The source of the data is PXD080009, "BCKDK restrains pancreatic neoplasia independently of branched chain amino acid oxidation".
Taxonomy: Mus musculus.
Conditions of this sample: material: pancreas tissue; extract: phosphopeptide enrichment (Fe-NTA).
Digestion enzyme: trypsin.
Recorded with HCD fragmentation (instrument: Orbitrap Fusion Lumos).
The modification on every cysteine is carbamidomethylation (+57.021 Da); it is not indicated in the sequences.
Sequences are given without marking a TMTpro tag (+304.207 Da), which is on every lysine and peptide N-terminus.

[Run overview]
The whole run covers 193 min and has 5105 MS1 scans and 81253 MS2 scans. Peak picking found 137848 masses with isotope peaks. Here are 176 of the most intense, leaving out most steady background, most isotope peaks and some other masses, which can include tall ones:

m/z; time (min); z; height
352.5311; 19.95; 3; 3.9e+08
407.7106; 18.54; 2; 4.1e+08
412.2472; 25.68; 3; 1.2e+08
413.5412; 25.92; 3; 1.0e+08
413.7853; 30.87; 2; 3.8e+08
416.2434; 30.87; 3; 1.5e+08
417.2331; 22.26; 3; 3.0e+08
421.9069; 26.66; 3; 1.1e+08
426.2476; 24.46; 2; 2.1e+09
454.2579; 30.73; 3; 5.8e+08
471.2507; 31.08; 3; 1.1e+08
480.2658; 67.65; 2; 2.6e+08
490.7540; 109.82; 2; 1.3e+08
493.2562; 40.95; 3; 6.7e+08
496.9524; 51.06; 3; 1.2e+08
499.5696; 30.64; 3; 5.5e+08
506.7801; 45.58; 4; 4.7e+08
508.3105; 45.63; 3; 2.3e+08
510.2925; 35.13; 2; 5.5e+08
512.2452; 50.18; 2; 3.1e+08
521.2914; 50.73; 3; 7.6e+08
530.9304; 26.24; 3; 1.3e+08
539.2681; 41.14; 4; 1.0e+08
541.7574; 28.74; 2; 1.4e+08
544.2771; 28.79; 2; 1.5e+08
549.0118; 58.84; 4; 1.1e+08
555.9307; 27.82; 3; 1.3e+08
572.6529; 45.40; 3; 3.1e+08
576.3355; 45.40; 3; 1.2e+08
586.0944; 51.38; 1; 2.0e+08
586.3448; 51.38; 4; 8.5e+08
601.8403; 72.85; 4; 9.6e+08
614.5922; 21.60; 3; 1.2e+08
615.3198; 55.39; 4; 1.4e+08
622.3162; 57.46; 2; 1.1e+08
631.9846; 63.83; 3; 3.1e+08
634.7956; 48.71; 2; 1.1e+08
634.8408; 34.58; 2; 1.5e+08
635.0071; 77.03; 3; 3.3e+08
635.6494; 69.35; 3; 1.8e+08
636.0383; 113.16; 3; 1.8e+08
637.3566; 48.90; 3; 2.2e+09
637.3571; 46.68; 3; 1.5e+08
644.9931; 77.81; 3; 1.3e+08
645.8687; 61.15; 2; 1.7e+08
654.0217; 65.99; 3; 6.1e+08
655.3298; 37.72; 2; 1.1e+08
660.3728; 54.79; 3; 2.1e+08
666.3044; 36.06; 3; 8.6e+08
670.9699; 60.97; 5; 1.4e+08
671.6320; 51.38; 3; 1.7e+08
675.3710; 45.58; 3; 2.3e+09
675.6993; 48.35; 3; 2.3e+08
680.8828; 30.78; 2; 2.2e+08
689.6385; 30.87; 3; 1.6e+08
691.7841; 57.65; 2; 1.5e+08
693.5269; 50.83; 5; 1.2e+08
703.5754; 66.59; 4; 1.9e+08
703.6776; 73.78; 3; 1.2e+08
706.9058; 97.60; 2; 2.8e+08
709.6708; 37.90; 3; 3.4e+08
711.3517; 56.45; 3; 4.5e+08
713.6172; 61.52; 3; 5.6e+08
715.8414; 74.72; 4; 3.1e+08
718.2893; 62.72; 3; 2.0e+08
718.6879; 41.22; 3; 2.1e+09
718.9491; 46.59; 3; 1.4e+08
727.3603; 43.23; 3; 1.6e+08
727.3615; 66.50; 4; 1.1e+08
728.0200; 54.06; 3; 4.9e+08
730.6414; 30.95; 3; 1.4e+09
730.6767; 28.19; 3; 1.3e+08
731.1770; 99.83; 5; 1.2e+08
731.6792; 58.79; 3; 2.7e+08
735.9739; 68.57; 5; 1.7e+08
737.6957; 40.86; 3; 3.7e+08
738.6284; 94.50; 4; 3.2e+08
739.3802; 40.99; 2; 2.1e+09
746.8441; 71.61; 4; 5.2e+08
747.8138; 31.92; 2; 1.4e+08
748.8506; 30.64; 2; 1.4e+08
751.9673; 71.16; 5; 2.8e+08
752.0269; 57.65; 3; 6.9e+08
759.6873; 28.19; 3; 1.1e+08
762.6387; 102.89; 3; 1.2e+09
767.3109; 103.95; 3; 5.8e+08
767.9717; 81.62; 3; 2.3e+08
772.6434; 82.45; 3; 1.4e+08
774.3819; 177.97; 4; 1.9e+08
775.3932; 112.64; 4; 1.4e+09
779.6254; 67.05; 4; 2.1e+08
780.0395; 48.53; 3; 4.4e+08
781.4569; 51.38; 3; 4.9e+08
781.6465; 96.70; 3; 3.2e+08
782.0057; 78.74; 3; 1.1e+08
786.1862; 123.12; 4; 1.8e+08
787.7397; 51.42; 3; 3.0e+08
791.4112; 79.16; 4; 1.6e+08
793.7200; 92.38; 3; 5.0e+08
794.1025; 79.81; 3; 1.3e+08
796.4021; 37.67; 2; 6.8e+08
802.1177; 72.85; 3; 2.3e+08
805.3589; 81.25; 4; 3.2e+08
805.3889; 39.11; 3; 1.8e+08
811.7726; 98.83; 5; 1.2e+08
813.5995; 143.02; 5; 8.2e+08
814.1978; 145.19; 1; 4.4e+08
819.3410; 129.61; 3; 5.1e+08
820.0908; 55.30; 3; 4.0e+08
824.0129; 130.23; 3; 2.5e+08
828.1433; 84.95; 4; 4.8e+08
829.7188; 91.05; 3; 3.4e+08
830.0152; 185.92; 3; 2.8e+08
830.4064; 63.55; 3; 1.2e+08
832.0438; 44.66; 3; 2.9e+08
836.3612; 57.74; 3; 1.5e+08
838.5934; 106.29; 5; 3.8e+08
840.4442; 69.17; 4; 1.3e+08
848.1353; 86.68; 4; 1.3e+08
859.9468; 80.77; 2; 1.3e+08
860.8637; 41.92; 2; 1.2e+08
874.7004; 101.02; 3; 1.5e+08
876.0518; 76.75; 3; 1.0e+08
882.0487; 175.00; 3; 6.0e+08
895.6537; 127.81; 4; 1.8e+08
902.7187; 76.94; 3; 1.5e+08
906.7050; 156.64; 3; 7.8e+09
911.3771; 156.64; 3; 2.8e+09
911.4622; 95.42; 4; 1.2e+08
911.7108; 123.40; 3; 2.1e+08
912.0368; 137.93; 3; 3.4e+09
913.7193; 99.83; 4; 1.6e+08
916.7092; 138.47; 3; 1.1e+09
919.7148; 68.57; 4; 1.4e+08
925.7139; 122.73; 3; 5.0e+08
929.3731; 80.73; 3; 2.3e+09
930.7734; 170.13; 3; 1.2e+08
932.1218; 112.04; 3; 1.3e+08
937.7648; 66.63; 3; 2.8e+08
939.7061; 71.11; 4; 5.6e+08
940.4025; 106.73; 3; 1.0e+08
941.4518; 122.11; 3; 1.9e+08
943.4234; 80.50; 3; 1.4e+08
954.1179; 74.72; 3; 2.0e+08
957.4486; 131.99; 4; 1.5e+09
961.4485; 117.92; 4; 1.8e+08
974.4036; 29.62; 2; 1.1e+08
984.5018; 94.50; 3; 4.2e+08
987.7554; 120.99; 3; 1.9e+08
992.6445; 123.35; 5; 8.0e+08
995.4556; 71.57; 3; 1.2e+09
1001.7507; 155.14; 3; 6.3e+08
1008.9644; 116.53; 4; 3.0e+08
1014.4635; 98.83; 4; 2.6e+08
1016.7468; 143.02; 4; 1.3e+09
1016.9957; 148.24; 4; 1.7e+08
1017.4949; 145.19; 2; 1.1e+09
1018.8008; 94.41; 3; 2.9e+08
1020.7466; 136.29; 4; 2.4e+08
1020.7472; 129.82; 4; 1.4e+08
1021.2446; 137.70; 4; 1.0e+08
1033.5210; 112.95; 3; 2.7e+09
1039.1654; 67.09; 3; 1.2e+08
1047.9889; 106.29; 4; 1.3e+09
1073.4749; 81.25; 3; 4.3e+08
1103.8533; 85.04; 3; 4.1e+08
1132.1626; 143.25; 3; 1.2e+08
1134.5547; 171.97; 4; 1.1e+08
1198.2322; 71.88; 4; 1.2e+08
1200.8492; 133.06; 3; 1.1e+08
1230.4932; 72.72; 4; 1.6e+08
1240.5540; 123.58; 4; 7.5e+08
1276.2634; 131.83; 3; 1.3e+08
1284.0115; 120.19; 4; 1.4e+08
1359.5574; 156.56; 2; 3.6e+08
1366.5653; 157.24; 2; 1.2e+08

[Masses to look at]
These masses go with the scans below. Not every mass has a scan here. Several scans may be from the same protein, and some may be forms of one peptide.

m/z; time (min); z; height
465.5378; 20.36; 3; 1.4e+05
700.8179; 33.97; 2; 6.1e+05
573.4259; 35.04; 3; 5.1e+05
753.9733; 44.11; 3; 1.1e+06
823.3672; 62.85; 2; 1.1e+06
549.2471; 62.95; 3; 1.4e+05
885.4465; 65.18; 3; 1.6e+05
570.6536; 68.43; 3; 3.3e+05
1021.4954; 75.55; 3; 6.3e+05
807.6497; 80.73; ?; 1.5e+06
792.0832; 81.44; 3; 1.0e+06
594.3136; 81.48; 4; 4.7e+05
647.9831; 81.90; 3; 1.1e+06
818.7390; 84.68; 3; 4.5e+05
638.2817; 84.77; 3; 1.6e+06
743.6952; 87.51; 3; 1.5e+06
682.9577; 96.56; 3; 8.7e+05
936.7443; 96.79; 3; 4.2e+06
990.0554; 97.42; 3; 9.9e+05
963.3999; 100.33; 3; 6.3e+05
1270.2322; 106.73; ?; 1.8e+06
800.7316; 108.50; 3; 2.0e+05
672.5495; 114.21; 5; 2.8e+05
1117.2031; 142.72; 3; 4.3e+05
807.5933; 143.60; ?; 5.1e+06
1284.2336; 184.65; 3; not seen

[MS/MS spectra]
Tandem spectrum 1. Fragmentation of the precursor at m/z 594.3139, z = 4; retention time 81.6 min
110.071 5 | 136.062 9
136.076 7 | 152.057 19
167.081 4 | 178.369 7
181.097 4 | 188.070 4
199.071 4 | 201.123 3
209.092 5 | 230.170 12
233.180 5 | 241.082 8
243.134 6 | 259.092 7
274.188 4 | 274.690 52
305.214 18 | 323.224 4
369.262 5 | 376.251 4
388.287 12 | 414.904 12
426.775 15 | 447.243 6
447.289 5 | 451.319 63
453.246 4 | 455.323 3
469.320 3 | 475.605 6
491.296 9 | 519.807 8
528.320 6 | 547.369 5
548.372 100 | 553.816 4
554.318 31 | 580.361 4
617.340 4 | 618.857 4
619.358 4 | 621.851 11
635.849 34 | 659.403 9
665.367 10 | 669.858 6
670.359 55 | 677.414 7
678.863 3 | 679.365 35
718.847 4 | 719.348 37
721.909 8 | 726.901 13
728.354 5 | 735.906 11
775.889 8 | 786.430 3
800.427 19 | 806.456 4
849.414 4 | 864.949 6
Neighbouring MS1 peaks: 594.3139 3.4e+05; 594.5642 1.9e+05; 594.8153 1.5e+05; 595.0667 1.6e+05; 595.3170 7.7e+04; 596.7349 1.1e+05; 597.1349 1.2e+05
Likeliest peptide: KDEGS(ph)YSLEEPK (99%)
Fragment matches: immonium Y (136.076), int SL (201.123), int EE-18 (241.082), int LE (243.134), int EE (259.092), y2^2 (274.690), cleaved tag (305.214), b1^2 (369.262), b2^2 (426.775), y1 (451.319), b3^2 (491.296), b4^2 (519.807), y2 (548.372), b5-98^2 (554.318), b6-98^2 (635.849), y3-18 (659.403), y3 (677.414), b7-98^2 (679.365), b7-18^2 (719.348), b7^2 (728.354), b8-98^2 (735.906), b8-18^2 (775.889), b9-98^2 (800.427), y4 (806.456), b9^2 (849.414), b10-98^2 (864.949)

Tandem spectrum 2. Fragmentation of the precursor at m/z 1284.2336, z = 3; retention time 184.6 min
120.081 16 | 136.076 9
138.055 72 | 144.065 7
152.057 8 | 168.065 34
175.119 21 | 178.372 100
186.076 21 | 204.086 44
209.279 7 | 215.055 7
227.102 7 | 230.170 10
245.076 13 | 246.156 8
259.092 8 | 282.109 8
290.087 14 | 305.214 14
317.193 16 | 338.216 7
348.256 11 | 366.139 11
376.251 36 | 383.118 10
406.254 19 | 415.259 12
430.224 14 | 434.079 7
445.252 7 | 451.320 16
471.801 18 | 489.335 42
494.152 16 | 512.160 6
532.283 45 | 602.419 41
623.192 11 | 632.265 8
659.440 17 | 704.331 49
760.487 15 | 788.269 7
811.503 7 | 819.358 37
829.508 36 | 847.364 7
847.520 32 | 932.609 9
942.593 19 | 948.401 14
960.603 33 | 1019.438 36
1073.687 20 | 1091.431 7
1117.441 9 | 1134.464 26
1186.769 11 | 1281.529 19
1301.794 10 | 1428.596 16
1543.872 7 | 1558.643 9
Likeliest peptide: ALLGTSLLLDGVES(ph)ES(ph)DEEFFDAEDGDSQAAR (99%)
Fragment matches: immonium F (120.081), y1 (175.119), int DE (245.076), y2 (246.156), int EE (259.092), cleaved tag (305.214), y3 (317.193), a1 (348.256), b1 (376.251), y4 (445.252), b2 (489.335), y5 (532.283), b3 (602.419), y12-18^2 (632.265), b4 (659.440), y7 (704.331), b5 (760.487), y8 (819.358), b6-18 (829.508), b6 (847.520), a7 (932.609), b7-18 (942.593), y9 (948.401), b7 (960.603), y10 (1019.438), b8 (1073.687), y11-17 (1117.441), y11 (1134.464), b9 (1186.769), y12 (1281.529), b10 (1301.794), y13 (1428.596)

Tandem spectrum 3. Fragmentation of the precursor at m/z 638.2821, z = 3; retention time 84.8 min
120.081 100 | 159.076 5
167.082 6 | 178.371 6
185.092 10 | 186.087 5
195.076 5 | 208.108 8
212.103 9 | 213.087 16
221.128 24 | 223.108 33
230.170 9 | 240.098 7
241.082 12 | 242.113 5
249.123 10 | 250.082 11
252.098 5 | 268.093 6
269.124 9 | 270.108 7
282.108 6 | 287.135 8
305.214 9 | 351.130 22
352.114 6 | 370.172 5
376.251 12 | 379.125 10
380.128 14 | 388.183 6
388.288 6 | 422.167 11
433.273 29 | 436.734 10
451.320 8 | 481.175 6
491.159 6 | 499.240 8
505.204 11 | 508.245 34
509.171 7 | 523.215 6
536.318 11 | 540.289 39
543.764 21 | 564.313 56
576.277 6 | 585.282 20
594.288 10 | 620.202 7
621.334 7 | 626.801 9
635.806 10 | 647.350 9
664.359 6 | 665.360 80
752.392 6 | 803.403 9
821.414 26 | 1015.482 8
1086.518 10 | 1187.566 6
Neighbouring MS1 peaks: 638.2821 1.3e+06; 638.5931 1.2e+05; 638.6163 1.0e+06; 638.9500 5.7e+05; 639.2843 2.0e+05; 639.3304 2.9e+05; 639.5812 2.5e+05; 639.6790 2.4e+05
Likeliest peptide: AGMTSS(ph)PDATTGQTFG (85%)
Fragment matches: immonium F (120.081), y2 (223.108), int TGQ-18 (269.124), int TGQ (287.135), cleaved tag (305.214), b1 (376.251), int TTGQ (388.183), b2 (433.273), a3 (536.318), b3 (564.313), b4-18 (647.350), b4 (665.360), b5 (752.392), b6-98 (821.414)

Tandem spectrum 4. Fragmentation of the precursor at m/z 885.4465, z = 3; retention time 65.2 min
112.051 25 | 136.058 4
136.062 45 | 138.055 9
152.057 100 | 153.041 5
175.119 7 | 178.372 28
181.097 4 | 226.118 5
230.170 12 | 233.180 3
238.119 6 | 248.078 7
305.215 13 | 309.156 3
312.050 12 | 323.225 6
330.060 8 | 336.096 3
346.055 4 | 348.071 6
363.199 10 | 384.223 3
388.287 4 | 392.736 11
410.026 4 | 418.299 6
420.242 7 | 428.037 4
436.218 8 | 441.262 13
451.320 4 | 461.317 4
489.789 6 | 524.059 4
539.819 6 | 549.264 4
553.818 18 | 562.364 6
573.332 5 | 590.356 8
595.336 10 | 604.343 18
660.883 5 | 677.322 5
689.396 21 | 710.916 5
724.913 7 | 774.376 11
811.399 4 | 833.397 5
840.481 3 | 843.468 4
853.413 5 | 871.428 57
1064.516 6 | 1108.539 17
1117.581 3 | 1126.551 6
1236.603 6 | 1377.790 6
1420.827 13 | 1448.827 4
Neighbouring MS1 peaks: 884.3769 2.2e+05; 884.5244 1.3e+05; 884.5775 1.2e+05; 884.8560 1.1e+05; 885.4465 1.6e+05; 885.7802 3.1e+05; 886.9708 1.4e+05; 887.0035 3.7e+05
Likeliest peptide: REPPPPQTLGAPGT(ph)PPQADSTR (99%)
Fragment matches: y1 (175.119), int PQ (226.118), cleaved tag (305.215), int PGT(ph) (336.096), y3 (363.199), b4-17^2 (384.223), b4^2 (392.736), y8^2 (436.218), b5^2 (441.262), b1 (461.317), b6^2 (489.789), y5 (549.264), b7^2 (553.818), a2 (562.364), b2-17 (573.332), b2 (590.356), b8-18^2 (595.336), b8^2 (604.343), b9^2 (660.883), y6 (677.322), b10^2 (689.396), b11^2 (724.913), y7 (774.376), b14-98^2 (843.468), y8-18 (853.413), y8 (871.428), y11-98 (1108.539), y13-98 (1236.603), b10 (1377.790), a11 (1420.827), b11 (1448.827)

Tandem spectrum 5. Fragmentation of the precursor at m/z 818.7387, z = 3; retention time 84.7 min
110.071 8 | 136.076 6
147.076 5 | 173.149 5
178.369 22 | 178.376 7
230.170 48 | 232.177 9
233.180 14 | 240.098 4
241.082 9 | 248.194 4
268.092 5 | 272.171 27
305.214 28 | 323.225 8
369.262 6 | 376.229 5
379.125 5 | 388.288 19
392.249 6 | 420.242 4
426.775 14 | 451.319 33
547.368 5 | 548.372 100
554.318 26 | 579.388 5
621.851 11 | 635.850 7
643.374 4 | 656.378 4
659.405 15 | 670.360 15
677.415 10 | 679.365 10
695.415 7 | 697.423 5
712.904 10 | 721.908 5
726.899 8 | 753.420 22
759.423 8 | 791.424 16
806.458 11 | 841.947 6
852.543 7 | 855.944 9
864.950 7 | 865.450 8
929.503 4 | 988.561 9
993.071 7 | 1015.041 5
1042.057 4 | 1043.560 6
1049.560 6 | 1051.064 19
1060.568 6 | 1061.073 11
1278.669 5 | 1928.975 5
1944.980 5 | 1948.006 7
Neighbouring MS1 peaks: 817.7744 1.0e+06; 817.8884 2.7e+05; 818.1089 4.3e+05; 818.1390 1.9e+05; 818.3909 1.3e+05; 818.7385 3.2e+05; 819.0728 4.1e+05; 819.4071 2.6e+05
Against scan 1, this peptide measures about 79.97 Da heavier. The peaks in common include that scan's b1^2, b2^2, y1, y2, y3 and y4.
Likeliest peptide: KDEGS(ph)YS(ph)LEEPK (98%)
Fragment matches: immonium Y (136.076), cleaved tag (305.214), b1^2 (369.262), b2^2 (426.775), y1 (451.319), y2 (548.372), b5-98^2 (554.318), b6-98^2 (635.850), y3-18 (659.405), y3 (677.415), y4 (806.458), b2 (852.543), y6-98 (988.561)

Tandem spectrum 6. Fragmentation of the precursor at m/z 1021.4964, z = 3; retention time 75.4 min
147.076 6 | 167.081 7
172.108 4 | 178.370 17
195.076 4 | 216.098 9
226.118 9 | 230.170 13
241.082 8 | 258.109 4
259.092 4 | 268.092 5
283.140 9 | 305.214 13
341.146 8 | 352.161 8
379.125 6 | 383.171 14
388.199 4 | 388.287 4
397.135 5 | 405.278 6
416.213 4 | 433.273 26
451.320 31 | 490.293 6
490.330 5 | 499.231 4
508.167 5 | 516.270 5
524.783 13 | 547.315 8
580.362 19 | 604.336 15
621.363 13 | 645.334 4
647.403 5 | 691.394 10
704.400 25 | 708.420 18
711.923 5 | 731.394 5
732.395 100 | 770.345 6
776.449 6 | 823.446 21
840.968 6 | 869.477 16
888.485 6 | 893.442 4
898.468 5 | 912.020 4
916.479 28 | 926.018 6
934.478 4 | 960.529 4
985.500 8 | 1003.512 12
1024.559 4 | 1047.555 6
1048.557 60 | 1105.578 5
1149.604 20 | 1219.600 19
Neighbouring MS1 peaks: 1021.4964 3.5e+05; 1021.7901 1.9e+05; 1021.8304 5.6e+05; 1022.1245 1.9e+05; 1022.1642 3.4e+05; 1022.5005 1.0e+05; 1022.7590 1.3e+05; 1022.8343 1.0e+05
Likeliest peptide: QGGGQPSSFS(ph)PGQSQVTPQDQEK (90%); alternatively QGGGQPSSFSPGQS(ph)QVTPQDQEK (5%)
Fragment matches, assuming the first: int QS (216.098), int QP (226.118), int QE (258.109), int GQP (283.140), cleaved tag (305.214), int PQD (341.146), a1 (405.278), int SQVT (416.213), b1 (433.273), y1 (451.320), b2 (490.293), y6-17^2 (516.270), y6^2 (524.783), b3 (547.315), y2 (580.362), b4 (604.336), y3-17 (691.394), a5 (704.400), y3 (708.420), b5 (732.395), y4 (823.446), a7 (888.485), b7-18 (898.468), b7 (916.479), y5-17 (934.478), b8-18 (985.500), b8 (1003.512), y6 (1048.557), y7 (1149.604), b10-98 (1219.600)

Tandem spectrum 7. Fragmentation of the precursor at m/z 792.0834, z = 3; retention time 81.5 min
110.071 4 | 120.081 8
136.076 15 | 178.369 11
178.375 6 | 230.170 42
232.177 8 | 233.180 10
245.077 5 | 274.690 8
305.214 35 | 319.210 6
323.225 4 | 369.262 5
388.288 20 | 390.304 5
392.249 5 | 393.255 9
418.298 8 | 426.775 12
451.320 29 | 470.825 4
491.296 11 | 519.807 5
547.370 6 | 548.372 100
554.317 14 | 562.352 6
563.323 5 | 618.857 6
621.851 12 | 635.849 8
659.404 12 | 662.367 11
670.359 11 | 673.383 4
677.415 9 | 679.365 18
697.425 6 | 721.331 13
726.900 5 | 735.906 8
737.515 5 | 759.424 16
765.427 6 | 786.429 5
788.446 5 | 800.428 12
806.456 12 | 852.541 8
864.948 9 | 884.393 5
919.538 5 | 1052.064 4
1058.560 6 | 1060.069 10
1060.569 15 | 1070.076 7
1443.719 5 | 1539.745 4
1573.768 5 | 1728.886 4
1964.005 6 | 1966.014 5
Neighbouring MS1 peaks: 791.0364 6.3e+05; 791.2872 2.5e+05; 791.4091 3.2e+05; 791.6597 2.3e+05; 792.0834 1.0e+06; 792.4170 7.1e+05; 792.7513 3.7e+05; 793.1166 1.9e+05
The same neutral mass as scan 1, in a different charge state and at about the same time. The peaks in common include that scan's b2^2, b3^2, b4^2, y1, y2, y2^2, y3 and y4.
Likeliest peptide: KDEGS(ph)YSLEEPK (95%)
Fragment matches: immonium Y (136.076), int DE (245.077), y2^2 (274.690), cleaved tag (305.214), b1^2 (369.262), b2^2 (426.775), y1 (451.320), b3^2 (491.296), b4^2 (519.807), y2 (548.372), b5-98^2 (554.317), b6-98^2 (635.849), y3-18 (659.404), y3 (677.415), b7-98^2 (679.365), b8-98^2 (735.906), b1 (737.515), precursor-98^3 (759.424), y4-18 (788.446), b9-98^2 (800.428), y4 (806.456), b2 (852.541), b10-98^2 (864.948), y5 (919.538), y11-98 (1539.745), b10-98 (1728.886)

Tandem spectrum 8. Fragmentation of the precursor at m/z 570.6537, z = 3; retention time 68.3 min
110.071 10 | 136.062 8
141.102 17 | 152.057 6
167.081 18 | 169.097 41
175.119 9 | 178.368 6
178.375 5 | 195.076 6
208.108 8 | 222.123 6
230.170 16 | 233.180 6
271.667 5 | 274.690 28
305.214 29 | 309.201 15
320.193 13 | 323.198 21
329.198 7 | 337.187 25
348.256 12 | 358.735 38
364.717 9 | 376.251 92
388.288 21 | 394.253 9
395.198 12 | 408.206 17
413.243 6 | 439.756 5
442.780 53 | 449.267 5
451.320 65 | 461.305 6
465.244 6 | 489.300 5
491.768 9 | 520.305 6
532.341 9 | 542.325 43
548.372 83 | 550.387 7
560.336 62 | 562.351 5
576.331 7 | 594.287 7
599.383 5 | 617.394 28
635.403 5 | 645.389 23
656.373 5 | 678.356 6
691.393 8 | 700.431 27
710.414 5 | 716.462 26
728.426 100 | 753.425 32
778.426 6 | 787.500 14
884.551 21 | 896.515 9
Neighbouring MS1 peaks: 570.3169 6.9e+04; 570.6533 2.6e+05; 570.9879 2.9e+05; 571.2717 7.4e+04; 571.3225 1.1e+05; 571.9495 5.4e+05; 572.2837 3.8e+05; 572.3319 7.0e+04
Likeliest peptide: APSPAPAVS(ph)PK (99%)
Fragment matches: int PA-28 (141.102), int PA (169.097), y2^2 (274.690), cleaved tag (305.214), y3-98^2 (309.201), int PAPA (337.187), a1 (348.256), y4-98^2 (358.735), b1 (376.251), y5-98^2 (394.253), y6-98^2 (442.780), y1 (451.320), y6^2 (491.768), a3 (532.341), b3-18 (542.325), y2 (548.372), b3 (560.336), y3-98 (617.394), a5 (700.431), b5-18 (710.414), y4-98 (716.462), b5 (728.426), y5-98 (787.500), y6-98 (884.551), b7 (896.515)

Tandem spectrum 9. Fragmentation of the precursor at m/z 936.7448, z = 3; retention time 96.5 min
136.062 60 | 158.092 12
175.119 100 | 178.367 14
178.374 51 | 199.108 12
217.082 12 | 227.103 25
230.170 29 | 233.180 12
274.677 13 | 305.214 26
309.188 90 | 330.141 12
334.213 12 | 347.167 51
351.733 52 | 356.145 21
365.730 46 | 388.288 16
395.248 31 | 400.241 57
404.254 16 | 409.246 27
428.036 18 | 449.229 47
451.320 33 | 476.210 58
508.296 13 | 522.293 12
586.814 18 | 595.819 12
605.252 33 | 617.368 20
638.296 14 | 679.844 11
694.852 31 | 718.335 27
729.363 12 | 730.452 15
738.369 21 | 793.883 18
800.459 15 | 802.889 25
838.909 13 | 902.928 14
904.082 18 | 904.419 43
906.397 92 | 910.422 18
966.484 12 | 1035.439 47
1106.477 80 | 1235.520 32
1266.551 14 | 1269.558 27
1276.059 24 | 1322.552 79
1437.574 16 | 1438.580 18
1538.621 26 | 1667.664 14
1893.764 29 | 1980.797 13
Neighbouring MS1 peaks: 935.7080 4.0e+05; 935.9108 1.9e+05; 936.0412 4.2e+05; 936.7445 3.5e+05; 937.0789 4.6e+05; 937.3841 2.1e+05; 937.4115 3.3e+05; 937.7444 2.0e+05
Likeliest peptide: RSS(ph)LSPEETDSEAEGMLEEGDR (85%); alternatively RS(ph)SLSPEETDSEAEGMLEEGDR (10%)
Fragment matches, assuming the first: y1-17 (158.092), y1 (175.119), int PE-28 (199.108), int TD (217.082), int PE (227.103), b2^2 (274.677), cleaved tag (305.214), b3-98^2 (309.188), y3-17 (330.141), y3 (347.167), int PEE (356.145), b4-98^2 (365.730), b5-98^2 (409.246), b5-18^2 (449.229), y4 (476.210), b7-98^2 (522.293), b8-98^2 (586.814), y5 (605.252), b3-98 (617.368), b10-98^2 (694.852), y6 (718.335), b4-98 (730.452), b11-98^2 (738.369), b12-98^2 (802.889), b14-98^2 (902.928), precursor-98^3 (904.082), precursor-98^3+i (904.419), y8 (906.397), y9 (1035.439), y10 (1106.477), y11 (1235.520), y12 (1322.552), y13 (1437.574), y13+i (1438.580), y14 (1538.621), y15 (1667.664), y17 (1893.764), y18 (1980.797)

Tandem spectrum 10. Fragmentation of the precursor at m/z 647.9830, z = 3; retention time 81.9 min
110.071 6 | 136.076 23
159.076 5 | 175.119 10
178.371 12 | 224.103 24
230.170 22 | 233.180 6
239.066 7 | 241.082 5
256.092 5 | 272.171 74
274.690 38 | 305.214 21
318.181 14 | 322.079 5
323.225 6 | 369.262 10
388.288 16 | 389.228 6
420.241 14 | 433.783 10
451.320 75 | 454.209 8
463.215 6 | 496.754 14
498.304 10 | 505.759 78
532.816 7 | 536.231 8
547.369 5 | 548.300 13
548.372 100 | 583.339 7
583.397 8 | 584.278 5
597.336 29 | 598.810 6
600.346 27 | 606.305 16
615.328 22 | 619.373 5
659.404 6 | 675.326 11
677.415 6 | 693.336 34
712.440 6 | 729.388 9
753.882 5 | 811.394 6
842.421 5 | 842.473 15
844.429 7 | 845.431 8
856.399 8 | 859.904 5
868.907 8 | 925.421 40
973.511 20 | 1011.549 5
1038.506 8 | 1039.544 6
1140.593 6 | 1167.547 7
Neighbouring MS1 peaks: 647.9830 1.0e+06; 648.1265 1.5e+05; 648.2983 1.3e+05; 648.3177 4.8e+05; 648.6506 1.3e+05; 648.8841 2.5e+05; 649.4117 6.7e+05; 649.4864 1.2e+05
Against scan 1, this peptide measures about 432.30 Da lighter. The peaks in common include that scan's y1, y2, y2^2 and y3.
Likeliest peptide: DEGSYS(ph)LEEPK (99%)
Fragment matches: immonium Y (136.076), y2^2 (274.690), cleaved tag (305.214), b1 (420.241), y1 (451.320), y2 (548.372), b3 (606.305), precursor-98^3 (615.328), y3-18 (659.404), b4-18 (675.326), y3 (677.415), b4 (693.336), b5 (856.399), b6-98 (925.421), b7-98 (1038.506), b8-98 (1167.547)

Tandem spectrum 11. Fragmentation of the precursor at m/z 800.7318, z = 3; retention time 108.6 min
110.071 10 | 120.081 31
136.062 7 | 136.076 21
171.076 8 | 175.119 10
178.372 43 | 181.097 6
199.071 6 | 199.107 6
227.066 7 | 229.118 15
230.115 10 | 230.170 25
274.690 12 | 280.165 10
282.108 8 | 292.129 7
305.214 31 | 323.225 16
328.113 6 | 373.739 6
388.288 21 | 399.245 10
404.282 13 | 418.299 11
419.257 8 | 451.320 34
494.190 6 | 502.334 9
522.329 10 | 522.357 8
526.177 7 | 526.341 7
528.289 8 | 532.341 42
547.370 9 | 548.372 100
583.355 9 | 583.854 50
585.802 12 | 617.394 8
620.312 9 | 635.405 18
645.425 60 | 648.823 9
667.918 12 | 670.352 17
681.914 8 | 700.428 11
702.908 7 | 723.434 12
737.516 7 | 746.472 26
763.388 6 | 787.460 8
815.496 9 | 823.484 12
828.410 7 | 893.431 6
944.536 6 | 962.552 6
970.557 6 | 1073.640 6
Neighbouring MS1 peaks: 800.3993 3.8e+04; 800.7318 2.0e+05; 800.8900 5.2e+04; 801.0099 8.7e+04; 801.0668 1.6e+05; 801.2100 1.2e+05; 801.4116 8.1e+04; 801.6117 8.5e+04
Likeliest peptide: GGLLTSEEDS(ph)GFSTSPK (70%); alternatively GGLLTS(ph)EEDSGFSTSPK (25%)
Fragment matches, assuming the first: immonium F (120.081), y2^2 (274.690), int GFS (292.129), cleaved tag (305.214), b2 (419.257), y1 (451.320), b3 (532.341), y2 (548.372), y3-18 (617.394), y3 (635.405), b4 (645.425), b5 (746.472), b6-18 (815.496), y5 (823.484), b7-18 (944.536), b7 (962.552), y6 (970.557)

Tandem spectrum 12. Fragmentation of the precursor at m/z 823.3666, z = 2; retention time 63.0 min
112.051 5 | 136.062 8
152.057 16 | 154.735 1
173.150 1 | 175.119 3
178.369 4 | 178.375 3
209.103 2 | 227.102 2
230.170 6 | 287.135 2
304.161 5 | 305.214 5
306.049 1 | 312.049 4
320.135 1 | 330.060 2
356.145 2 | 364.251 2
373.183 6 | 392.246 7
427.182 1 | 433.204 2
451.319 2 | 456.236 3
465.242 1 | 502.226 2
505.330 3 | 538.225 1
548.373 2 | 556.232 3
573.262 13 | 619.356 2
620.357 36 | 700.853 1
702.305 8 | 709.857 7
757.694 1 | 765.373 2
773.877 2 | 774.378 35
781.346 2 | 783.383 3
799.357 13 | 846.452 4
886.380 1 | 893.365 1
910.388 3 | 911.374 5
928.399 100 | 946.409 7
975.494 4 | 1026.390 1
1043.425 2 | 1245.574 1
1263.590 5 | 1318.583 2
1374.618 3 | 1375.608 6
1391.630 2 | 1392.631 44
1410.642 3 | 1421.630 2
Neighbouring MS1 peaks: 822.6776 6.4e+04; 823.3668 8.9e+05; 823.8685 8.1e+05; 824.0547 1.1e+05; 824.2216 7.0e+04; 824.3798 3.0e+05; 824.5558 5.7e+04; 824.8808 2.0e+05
Likeliest peptide: SIDPEEAES(ph)RE (99%)
Fragment matches: int PE (227.102), y2-17 (287.135), y2 (304.161), cleaved tag (305.214), int PEE (356.145), a1 (364.251), y3-98 (373.183), b1 (392.246), int PEEA (427.182), y4-98 (502.226), b2 (505.330), y5-98 (573.262), b3 (620.357), b10-98^2 (700.853), y6-98 (702.305), precursor-98^2 (774.378), b5 (846.452), y8-98 (928.399), b6 (975.494), y9-98 (1043.425)

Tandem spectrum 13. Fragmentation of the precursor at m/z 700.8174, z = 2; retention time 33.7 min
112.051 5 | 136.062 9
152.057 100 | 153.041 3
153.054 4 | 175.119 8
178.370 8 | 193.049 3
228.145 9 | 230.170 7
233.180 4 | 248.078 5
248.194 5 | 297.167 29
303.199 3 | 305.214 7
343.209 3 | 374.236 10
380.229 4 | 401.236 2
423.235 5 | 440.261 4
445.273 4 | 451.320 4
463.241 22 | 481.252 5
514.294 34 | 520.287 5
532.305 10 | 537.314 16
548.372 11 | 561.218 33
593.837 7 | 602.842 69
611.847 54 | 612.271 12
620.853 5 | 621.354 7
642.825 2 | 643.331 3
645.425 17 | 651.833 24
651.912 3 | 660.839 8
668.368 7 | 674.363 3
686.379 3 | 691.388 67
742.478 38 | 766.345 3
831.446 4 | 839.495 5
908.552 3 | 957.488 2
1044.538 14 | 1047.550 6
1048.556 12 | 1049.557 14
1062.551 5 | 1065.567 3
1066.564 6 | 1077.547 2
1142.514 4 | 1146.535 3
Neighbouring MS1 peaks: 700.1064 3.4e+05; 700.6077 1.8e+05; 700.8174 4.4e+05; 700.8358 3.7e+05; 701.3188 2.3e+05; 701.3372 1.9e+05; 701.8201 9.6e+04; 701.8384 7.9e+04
Likeliest peptide: S(ph)AS(ph)PGPPPAR (99%)
Fragment matches: y1 (175.119), y2-18 (228.145), cleaved tag (305.214), y3 (343.209), y4-17 (423.235), y4 (440.261), b2-98 (445.273), y5-17 (520.287), y5 (537.314), b3-98 (612.271), precursor-98^2 (651.833), y7-17 (674.363), y7 (691.388), b5-98 (766.345), y9-98 (831.446)

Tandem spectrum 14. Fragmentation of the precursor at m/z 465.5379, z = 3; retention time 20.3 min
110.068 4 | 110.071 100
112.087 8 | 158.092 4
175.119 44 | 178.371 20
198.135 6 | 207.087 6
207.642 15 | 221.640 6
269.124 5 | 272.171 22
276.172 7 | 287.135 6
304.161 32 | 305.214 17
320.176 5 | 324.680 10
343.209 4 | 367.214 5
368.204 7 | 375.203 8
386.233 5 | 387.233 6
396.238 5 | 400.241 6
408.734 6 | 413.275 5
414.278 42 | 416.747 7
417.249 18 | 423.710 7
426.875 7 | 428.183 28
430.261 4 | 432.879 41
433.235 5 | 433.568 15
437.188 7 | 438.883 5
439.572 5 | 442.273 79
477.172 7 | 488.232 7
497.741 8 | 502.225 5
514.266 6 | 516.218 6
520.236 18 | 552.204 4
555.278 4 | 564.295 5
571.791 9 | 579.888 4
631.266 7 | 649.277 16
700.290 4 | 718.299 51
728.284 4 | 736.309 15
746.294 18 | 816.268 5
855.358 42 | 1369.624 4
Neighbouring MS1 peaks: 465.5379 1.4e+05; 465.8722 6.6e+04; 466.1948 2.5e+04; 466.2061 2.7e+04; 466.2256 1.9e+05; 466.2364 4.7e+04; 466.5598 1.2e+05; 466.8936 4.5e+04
Likeliest peptide: HHS(ph)ESEER (99%)
Fragment matches: immonium H (110.071), immonium R-17 (112.087), y1-17 (158.092), y1 (175.119), b1^2 (221.640), y2-17 (287.135), y2 (304.161), cleaved tag (305.214), b3-98^2 (324.680), a1 (414.278), y7-98^2 (428.183), precursor-98^3 (432.879), b1 (442.273), y7^2 (477.172), y4-18 (502.225), y4 (520.236), y5-18 (631.266), y5 (649.277), y6-98 (718.299), y6 (816.268), y7-98 (855.358)

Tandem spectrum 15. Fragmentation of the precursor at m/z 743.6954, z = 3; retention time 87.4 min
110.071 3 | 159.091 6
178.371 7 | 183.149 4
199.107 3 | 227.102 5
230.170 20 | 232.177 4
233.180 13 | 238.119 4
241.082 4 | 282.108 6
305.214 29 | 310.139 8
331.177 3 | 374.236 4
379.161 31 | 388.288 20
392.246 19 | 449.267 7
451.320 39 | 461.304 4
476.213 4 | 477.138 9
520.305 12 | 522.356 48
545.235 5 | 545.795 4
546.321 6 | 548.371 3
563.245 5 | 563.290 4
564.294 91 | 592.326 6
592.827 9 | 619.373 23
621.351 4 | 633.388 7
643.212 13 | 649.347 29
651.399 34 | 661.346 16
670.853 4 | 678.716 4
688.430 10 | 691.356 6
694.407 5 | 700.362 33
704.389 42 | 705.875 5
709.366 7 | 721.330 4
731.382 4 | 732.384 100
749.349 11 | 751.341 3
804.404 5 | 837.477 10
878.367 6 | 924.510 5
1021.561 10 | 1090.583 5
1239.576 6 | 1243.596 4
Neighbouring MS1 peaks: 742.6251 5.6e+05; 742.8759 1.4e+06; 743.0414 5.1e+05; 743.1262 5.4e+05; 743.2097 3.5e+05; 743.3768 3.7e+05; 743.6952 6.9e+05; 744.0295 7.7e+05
Likeliest peptide: SGDPAPPDS(ph)PSWEAK (99%)
Fragment matches: immonium W (159.091), cleaved tag (305.214), int PPD (310.139), b1 (392.246), b2 (449.267), y1 (451.320), int PPDS(ph) (477.138), y2 (522.356), y7-98^2 (545.795), b3 (564.294), y3-18 (633.388), y3 (651.399), b4 (661.346), y10-98^2 (700.362), a5 (704.389), b5 (732.384), y10^2 (749.349), y4 (837.477), y5 (924.510), y6 (1021.561), y7-98 (1090.583)

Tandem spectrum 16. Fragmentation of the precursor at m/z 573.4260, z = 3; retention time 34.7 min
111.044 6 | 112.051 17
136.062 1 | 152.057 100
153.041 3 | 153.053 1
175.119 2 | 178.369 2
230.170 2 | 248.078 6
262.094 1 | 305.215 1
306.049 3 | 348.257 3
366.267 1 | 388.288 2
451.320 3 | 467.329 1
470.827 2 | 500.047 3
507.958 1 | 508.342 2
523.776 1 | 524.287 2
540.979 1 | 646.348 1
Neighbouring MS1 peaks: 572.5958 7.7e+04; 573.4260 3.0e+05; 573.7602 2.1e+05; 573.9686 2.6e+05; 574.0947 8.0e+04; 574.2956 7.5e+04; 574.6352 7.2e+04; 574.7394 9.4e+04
Likeliest peptide: no reliable match

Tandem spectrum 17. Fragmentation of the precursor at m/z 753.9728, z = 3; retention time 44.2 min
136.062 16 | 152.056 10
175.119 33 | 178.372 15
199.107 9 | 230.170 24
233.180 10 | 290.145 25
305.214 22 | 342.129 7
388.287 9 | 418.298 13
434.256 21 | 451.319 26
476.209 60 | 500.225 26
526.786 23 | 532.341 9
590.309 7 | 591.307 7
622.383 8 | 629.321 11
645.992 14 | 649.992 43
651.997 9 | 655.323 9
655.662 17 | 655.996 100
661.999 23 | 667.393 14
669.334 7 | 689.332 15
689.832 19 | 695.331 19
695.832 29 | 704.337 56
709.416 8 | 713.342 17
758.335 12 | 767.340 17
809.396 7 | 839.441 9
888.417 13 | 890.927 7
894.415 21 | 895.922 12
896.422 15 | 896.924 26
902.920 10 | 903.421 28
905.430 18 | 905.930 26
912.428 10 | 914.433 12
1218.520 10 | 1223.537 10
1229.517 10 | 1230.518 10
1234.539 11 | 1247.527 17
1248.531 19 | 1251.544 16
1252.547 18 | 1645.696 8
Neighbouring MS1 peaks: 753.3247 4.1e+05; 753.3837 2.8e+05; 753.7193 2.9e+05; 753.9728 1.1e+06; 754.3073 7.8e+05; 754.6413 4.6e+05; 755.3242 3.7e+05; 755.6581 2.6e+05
Likeliest peptide: EGS(ph)S(ph)SS(ph)EGRGDTDK (45%); alternatively EGS(ph)S(ph)S(ph)SEGRGDTDK (40%)
Fragment matches, assuming the first: cleaved tag (305.214), b1 (434.256), y1 (451.319), y7^2 (526.786), y8^2 (591.307), y3 (667.393), y10-98^2 (669.334), y5 (839.441)

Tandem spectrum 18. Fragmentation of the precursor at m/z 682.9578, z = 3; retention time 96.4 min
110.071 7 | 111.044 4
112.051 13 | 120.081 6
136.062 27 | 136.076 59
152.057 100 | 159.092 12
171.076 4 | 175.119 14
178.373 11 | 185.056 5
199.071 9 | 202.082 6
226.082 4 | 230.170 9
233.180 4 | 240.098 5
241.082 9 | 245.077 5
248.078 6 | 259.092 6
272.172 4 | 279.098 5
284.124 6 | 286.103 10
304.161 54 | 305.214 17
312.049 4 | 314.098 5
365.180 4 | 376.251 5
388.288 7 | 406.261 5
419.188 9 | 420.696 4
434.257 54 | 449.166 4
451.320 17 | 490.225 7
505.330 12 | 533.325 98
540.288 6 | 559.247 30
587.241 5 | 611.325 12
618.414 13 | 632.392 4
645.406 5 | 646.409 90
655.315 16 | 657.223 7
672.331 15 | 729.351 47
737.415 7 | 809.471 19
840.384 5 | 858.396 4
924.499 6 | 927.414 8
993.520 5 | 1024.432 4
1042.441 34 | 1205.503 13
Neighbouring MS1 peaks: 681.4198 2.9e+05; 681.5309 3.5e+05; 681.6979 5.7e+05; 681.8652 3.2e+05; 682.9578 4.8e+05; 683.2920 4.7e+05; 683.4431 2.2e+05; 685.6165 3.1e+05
Likeliest peptide: EVLYDS(ph)EGLS(ph)ADER (99%)
Fragment matches: immonium Y (136.076), y1 (175.119), int DE (245.077), int YD (279.098), y2 (304.161), cleaved tag (305.214), y7-98^2 (365.180), a1 (406.261), y3 (419.188), b1 (434.257), y4 (490.225), a2 (505.330), b2 (533.325), y5-98 (559.247), a3 (618.414), b3 (646.409), y5 (657.223), y6-98 (672.331), y7-98 (729.351), b4 (809.471), y8-98 (858.396), b5 (924.499), b6-98 (993.520)

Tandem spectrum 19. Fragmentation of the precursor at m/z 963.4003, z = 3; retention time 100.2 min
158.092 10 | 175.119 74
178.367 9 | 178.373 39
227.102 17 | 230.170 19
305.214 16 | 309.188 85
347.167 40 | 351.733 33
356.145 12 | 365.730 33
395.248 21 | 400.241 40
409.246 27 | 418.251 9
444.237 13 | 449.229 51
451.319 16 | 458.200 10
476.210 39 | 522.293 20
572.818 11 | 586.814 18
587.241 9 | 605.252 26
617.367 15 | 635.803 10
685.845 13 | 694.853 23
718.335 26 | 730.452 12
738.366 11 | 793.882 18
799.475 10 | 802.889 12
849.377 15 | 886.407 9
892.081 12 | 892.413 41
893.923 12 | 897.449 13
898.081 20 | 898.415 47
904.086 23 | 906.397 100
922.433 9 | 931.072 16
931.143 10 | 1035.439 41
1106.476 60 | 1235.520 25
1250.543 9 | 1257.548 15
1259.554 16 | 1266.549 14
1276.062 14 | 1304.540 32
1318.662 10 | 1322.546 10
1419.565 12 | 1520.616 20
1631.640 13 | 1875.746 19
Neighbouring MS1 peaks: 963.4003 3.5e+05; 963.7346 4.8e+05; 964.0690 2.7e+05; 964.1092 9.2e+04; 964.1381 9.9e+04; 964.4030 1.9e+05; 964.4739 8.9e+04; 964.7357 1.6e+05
Relative to scan 9, this peptide measures about 79.97 Da heavier. Recurring here: scan 9's y3, y4, y5, y6, y8, y9, y10 and y11.
Likeliest peptide: RSS(ph)LSPEETDS(ph)EAEGMLEEGDR (65%); alternatively RS(ph)SLSPEETDS(ph)EAEGMLEEGDR (30%)
Fragment matches, assuming the first: y1-17 (158.092), y1 (175.119), int PE (227.102), cleaved tag (305.214), b3-98^2 (309.188), y3 (347.167), int PEE (356.145), b4-98^2 (365.730), b5-98^2 (409.246), b5-18^2 (449.229), y4-18 (458.200), y4 (476.210), b7-98^2 (522.293), b8-98^2 (586.814), y5-18 (587.241), y5 (605.252), b3-98 (617.367), b8^2 (635.803), b10-98^2 (694.853), y6 (718.335), b4-98 (730.452), y7 (849.377), b5-18 (897.449), y8 (906.397), y9 (1035.439), y10 (1106.476), y11 (1235.520), y12-98 (1304.540), y13-98 (1419.565), y14-98 (1520.616), y17-98 (1875.746)

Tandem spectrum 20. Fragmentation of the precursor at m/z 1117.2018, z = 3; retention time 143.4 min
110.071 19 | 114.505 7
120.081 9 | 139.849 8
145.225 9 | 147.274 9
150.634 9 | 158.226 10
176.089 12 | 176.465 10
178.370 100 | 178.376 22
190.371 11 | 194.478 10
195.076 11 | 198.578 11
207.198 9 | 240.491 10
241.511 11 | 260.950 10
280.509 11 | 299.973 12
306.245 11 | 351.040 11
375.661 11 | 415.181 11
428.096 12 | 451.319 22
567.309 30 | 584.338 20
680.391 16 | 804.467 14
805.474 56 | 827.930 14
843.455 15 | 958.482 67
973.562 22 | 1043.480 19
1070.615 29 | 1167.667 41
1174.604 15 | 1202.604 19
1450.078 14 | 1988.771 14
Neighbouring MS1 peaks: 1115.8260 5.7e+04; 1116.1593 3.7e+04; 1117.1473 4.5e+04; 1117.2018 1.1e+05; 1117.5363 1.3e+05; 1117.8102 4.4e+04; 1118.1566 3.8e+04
Likeliest peptide: FDIYDPFHPTDEAYS(ph)PPPAPEQK (75%); alternatively FDIYDPFHPT(ph)DEAYSPPPAPEQK (10%); alternatively FDIYDPFHPTDEAY(ph)SPPPAPEQK (5%)
Fragment matches, assuming the first: immonium H (110.071), immonium F (120.081), y1 (451.319), b2 (567.309), y8^2 (584.338), b3 (680.391), y4 (805.474), b4 (843.455), b5 (958.482), y6 (973.562), y7 (1070.615), y8 (1167.667), a7 (1174.604), b7 (1202.604)

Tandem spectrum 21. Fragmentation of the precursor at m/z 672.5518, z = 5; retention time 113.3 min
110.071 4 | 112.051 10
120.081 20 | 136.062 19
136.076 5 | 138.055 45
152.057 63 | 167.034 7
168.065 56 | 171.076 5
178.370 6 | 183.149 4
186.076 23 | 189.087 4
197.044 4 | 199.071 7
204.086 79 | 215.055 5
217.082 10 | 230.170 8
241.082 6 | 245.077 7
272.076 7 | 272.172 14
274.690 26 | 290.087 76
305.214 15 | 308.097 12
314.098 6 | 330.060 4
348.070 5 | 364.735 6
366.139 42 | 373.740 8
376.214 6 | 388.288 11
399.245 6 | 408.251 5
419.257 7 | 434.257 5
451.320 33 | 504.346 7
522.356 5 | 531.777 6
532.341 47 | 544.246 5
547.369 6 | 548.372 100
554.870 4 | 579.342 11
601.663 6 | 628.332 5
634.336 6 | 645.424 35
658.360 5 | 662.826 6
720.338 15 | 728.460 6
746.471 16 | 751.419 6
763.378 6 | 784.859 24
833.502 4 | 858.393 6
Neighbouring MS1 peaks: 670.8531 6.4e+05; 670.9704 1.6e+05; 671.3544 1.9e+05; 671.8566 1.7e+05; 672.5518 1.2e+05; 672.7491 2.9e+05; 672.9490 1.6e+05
Likeliest peptide: GGLLTSEEDSGFSTS(ph)PKDNSLPK (35%); alternatively GGLLTSEEDSGFSTSPKDNS(ph)LPK (15%); alternatively GGLLTSEEDS(ph)GFSTSPKDNSLPK (10%); alternatively GGLLTSEEDSGFS(ph)TSPKDNSLPK (10%)
Fragment matches, assuming the first: immonium F (120.081), y2^2 (274.690), cleaved tag (305.214), b2 (419.257), y1 (451.320), a3 (504.346), b3 (532.341), y2 (548.372), b4 (645.424), b5-18 (728.460), b5 (746.471), b6 (833.502)

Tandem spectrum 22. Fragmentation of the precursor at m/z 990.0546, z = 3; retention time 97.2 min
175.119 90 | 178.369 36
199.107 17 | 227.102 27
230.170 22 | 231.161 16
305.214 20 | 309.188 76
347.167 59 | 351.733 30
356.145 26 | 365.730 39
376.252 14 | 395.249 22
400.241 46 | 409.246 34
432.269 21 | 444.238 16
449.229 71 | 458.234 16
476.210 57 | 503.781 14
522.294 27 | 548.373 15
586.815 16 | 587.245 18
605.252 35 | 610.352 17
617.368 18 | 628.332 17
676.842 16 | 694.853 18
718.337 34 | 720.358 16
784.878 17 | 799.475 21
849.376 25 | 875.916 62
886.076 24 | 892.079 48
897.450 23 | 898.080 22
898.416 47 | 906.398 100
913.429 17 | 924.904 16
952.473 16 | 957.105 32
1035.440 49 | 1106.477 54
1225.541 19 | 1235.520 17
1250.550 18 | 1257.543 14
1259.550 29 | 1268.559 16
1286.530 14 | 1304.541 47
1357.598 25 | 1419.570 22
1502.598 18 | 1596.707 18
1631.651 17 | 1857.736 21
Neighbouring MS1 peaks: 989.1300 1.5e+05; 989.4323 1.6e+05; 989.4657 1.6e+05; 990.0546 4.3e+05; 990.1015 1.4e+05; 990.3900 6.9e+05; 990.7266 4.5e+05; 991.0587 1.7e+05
Against scan 9, this peptide measures about 159.93 Da heavier. The peaks in common include scan 9's y3, y4, y5, y6, y8, y9, y10 and y11.
Likeliest peptide: RSS(ph)LSPEET(ph)DS(ph)EAEGMLEEGDR (65%); alternatively RS(ph)SLSPEET(ph)DS(ph)EAEGMLEEGDR (25%); alternatively RSS(ph)LS(ph)PEETDS(ph)EAEGMLEEGDR (5%)
Fragment matches, assuming the first: y1 (175.119), int PE-28 (199.107), int PE (227.102), b1^2 (231.161), cleaved tag (305.214), b3-98^2 (309.188), y3 (347.167), int PEE (356.145), b4-98^2 (365.730), b5-98^2 (409.246), b5-18^2 (449.229), b5^2 (458.234), y4 (476.210), b7-98^2 (522.294), b8-98^2 (586.815), y5-18 (587.245), y5 (605.252), b3-98 (617.368), y6 (718.337), y7 (849.376), b5-18 (897.450), y8 (906.398), y9 (1035.440), y10 (1106.477), y11 (1235.520), y12-98 (1304.541), y13-98 (1419.570)

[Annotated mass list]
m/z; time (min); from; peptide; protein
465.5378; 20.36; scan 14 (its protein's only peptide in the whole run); HHS(ph)ESEER; Ddx50 (rests on one peptide)
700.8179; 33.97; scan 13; S(ph)AS(ph)PGPPPAR; Scaf1
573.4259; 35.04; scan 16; no label; -
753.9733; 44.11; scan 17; EGS(ph)S(ph)SS(ph)EGRGDTDK (site uncertain); Scaf1
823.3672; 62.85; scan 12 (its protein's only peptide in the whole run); SIDPEEAES(ph)RE; DNA with an endogenous retroviral leukemia virus LTR insertion (Q61875) (rests on one peptide)
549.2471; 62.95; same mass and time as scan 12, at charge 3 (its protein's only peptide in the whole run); SIDPEEAES(ph)RE; DNA with an endogenous retroviral leukemia virus LTR insertion (Q61875) (rests on one peptide)
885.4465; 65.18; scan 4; REPPPPQTLGAPGT(ph)PPQADSTR; Scaf1
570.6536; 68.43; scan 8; APSPAPAVS(ph)PK; Scaf1
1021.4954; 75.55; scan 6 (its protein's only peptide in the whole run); QGGGQPSSFS(ph)PGQSQVTPQDQEK (site uncertain); Cstf2t (rests on one peptide)
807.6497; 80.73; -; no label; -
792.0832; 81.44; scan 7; KDEGS(ph)YSLEEPK; Sdc1
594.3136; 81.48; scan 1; KDEGS(ph)YSLEEPK; Sdc1
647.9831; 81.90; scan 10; DEGSYS(ph)LEEPK; Sdc1
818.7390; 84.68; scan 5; KDEGS(ph)YS(ph)LEEPK; Sdc1
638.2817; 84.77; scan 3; AGMTSS(ph)PDATTGQTFG; Znf148
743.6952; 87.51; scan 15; SGDPAPPDS(ph)PSWEAK; Scaf1
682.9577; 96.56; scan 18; EVLYDS(ph)EGLS(ph)ADER; Scaf1
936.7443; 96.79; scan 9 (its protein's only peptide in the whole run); RSS(ph)LSPEETDSEAEGMLEEGDR (site uncertain); RIKEN cDNA D630039A03 gene (Q8K0M7) (rests on one peptide)
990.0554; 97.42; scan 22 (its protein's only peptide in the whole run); RSS(ph)LSPEET(ph)DS(ph)EAEGMLEEGDR (site uncertain); RIKEN cDNA D630039A03 gene (Q8K0M7) (rests on one peptide)
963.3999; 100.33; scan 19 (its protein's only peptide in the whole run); RSS(ph)LSPEETDS(ph)EAEGMLEEGDR (site uncertain); RIKEN cDNA D630039A03 gene (Q8K0M7) (rests on one peptide)
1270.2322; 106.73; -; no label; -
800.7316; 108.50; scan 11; GGLLTSEEDS(ph)GFSTSPK (site uncertain); Znf148
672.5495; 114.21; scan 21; GGLLTSEEDSGFSTS(ph)PKDNSLPK (only a guess); Znf148, if the peptide is right
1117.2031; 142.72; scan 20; FDIYDPFHPTDEAYS(ph)PPPAPEQK (site uncertain); Scaf1
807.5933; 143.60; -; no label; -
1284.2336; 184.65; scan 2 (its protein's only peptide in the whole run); ALLGTSLLLDGVES(ph)ES(ph)DEEFFDAEDGDSQAAR; Vps13c (rests on one peptide)

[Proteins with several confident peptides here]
- Scans 1, 5, 7 and 10: 2 peptides of Syndecan-1 (Sdc1, P18828). These scans cover residues 282-293 of its 311 residues.
- Scans 3 and 11: 2 peptides of Zinc finger protein 148 (Znf148, Q61624). These scans cover residues 292-308 and 779-794 of its 794 residues. Scan 21 may belong here too.
- Scans 4, 8, 13, 15, 17, 18 and 20: 7 peptides of Splicing factor, arginine/serine-rich 19 (Scaf1, Q5U4C3). These scans cover residues 226-248, 315-336, 491-500, 510-524, 674-684, 686-699 and 1137-1150 of its 1256 residues.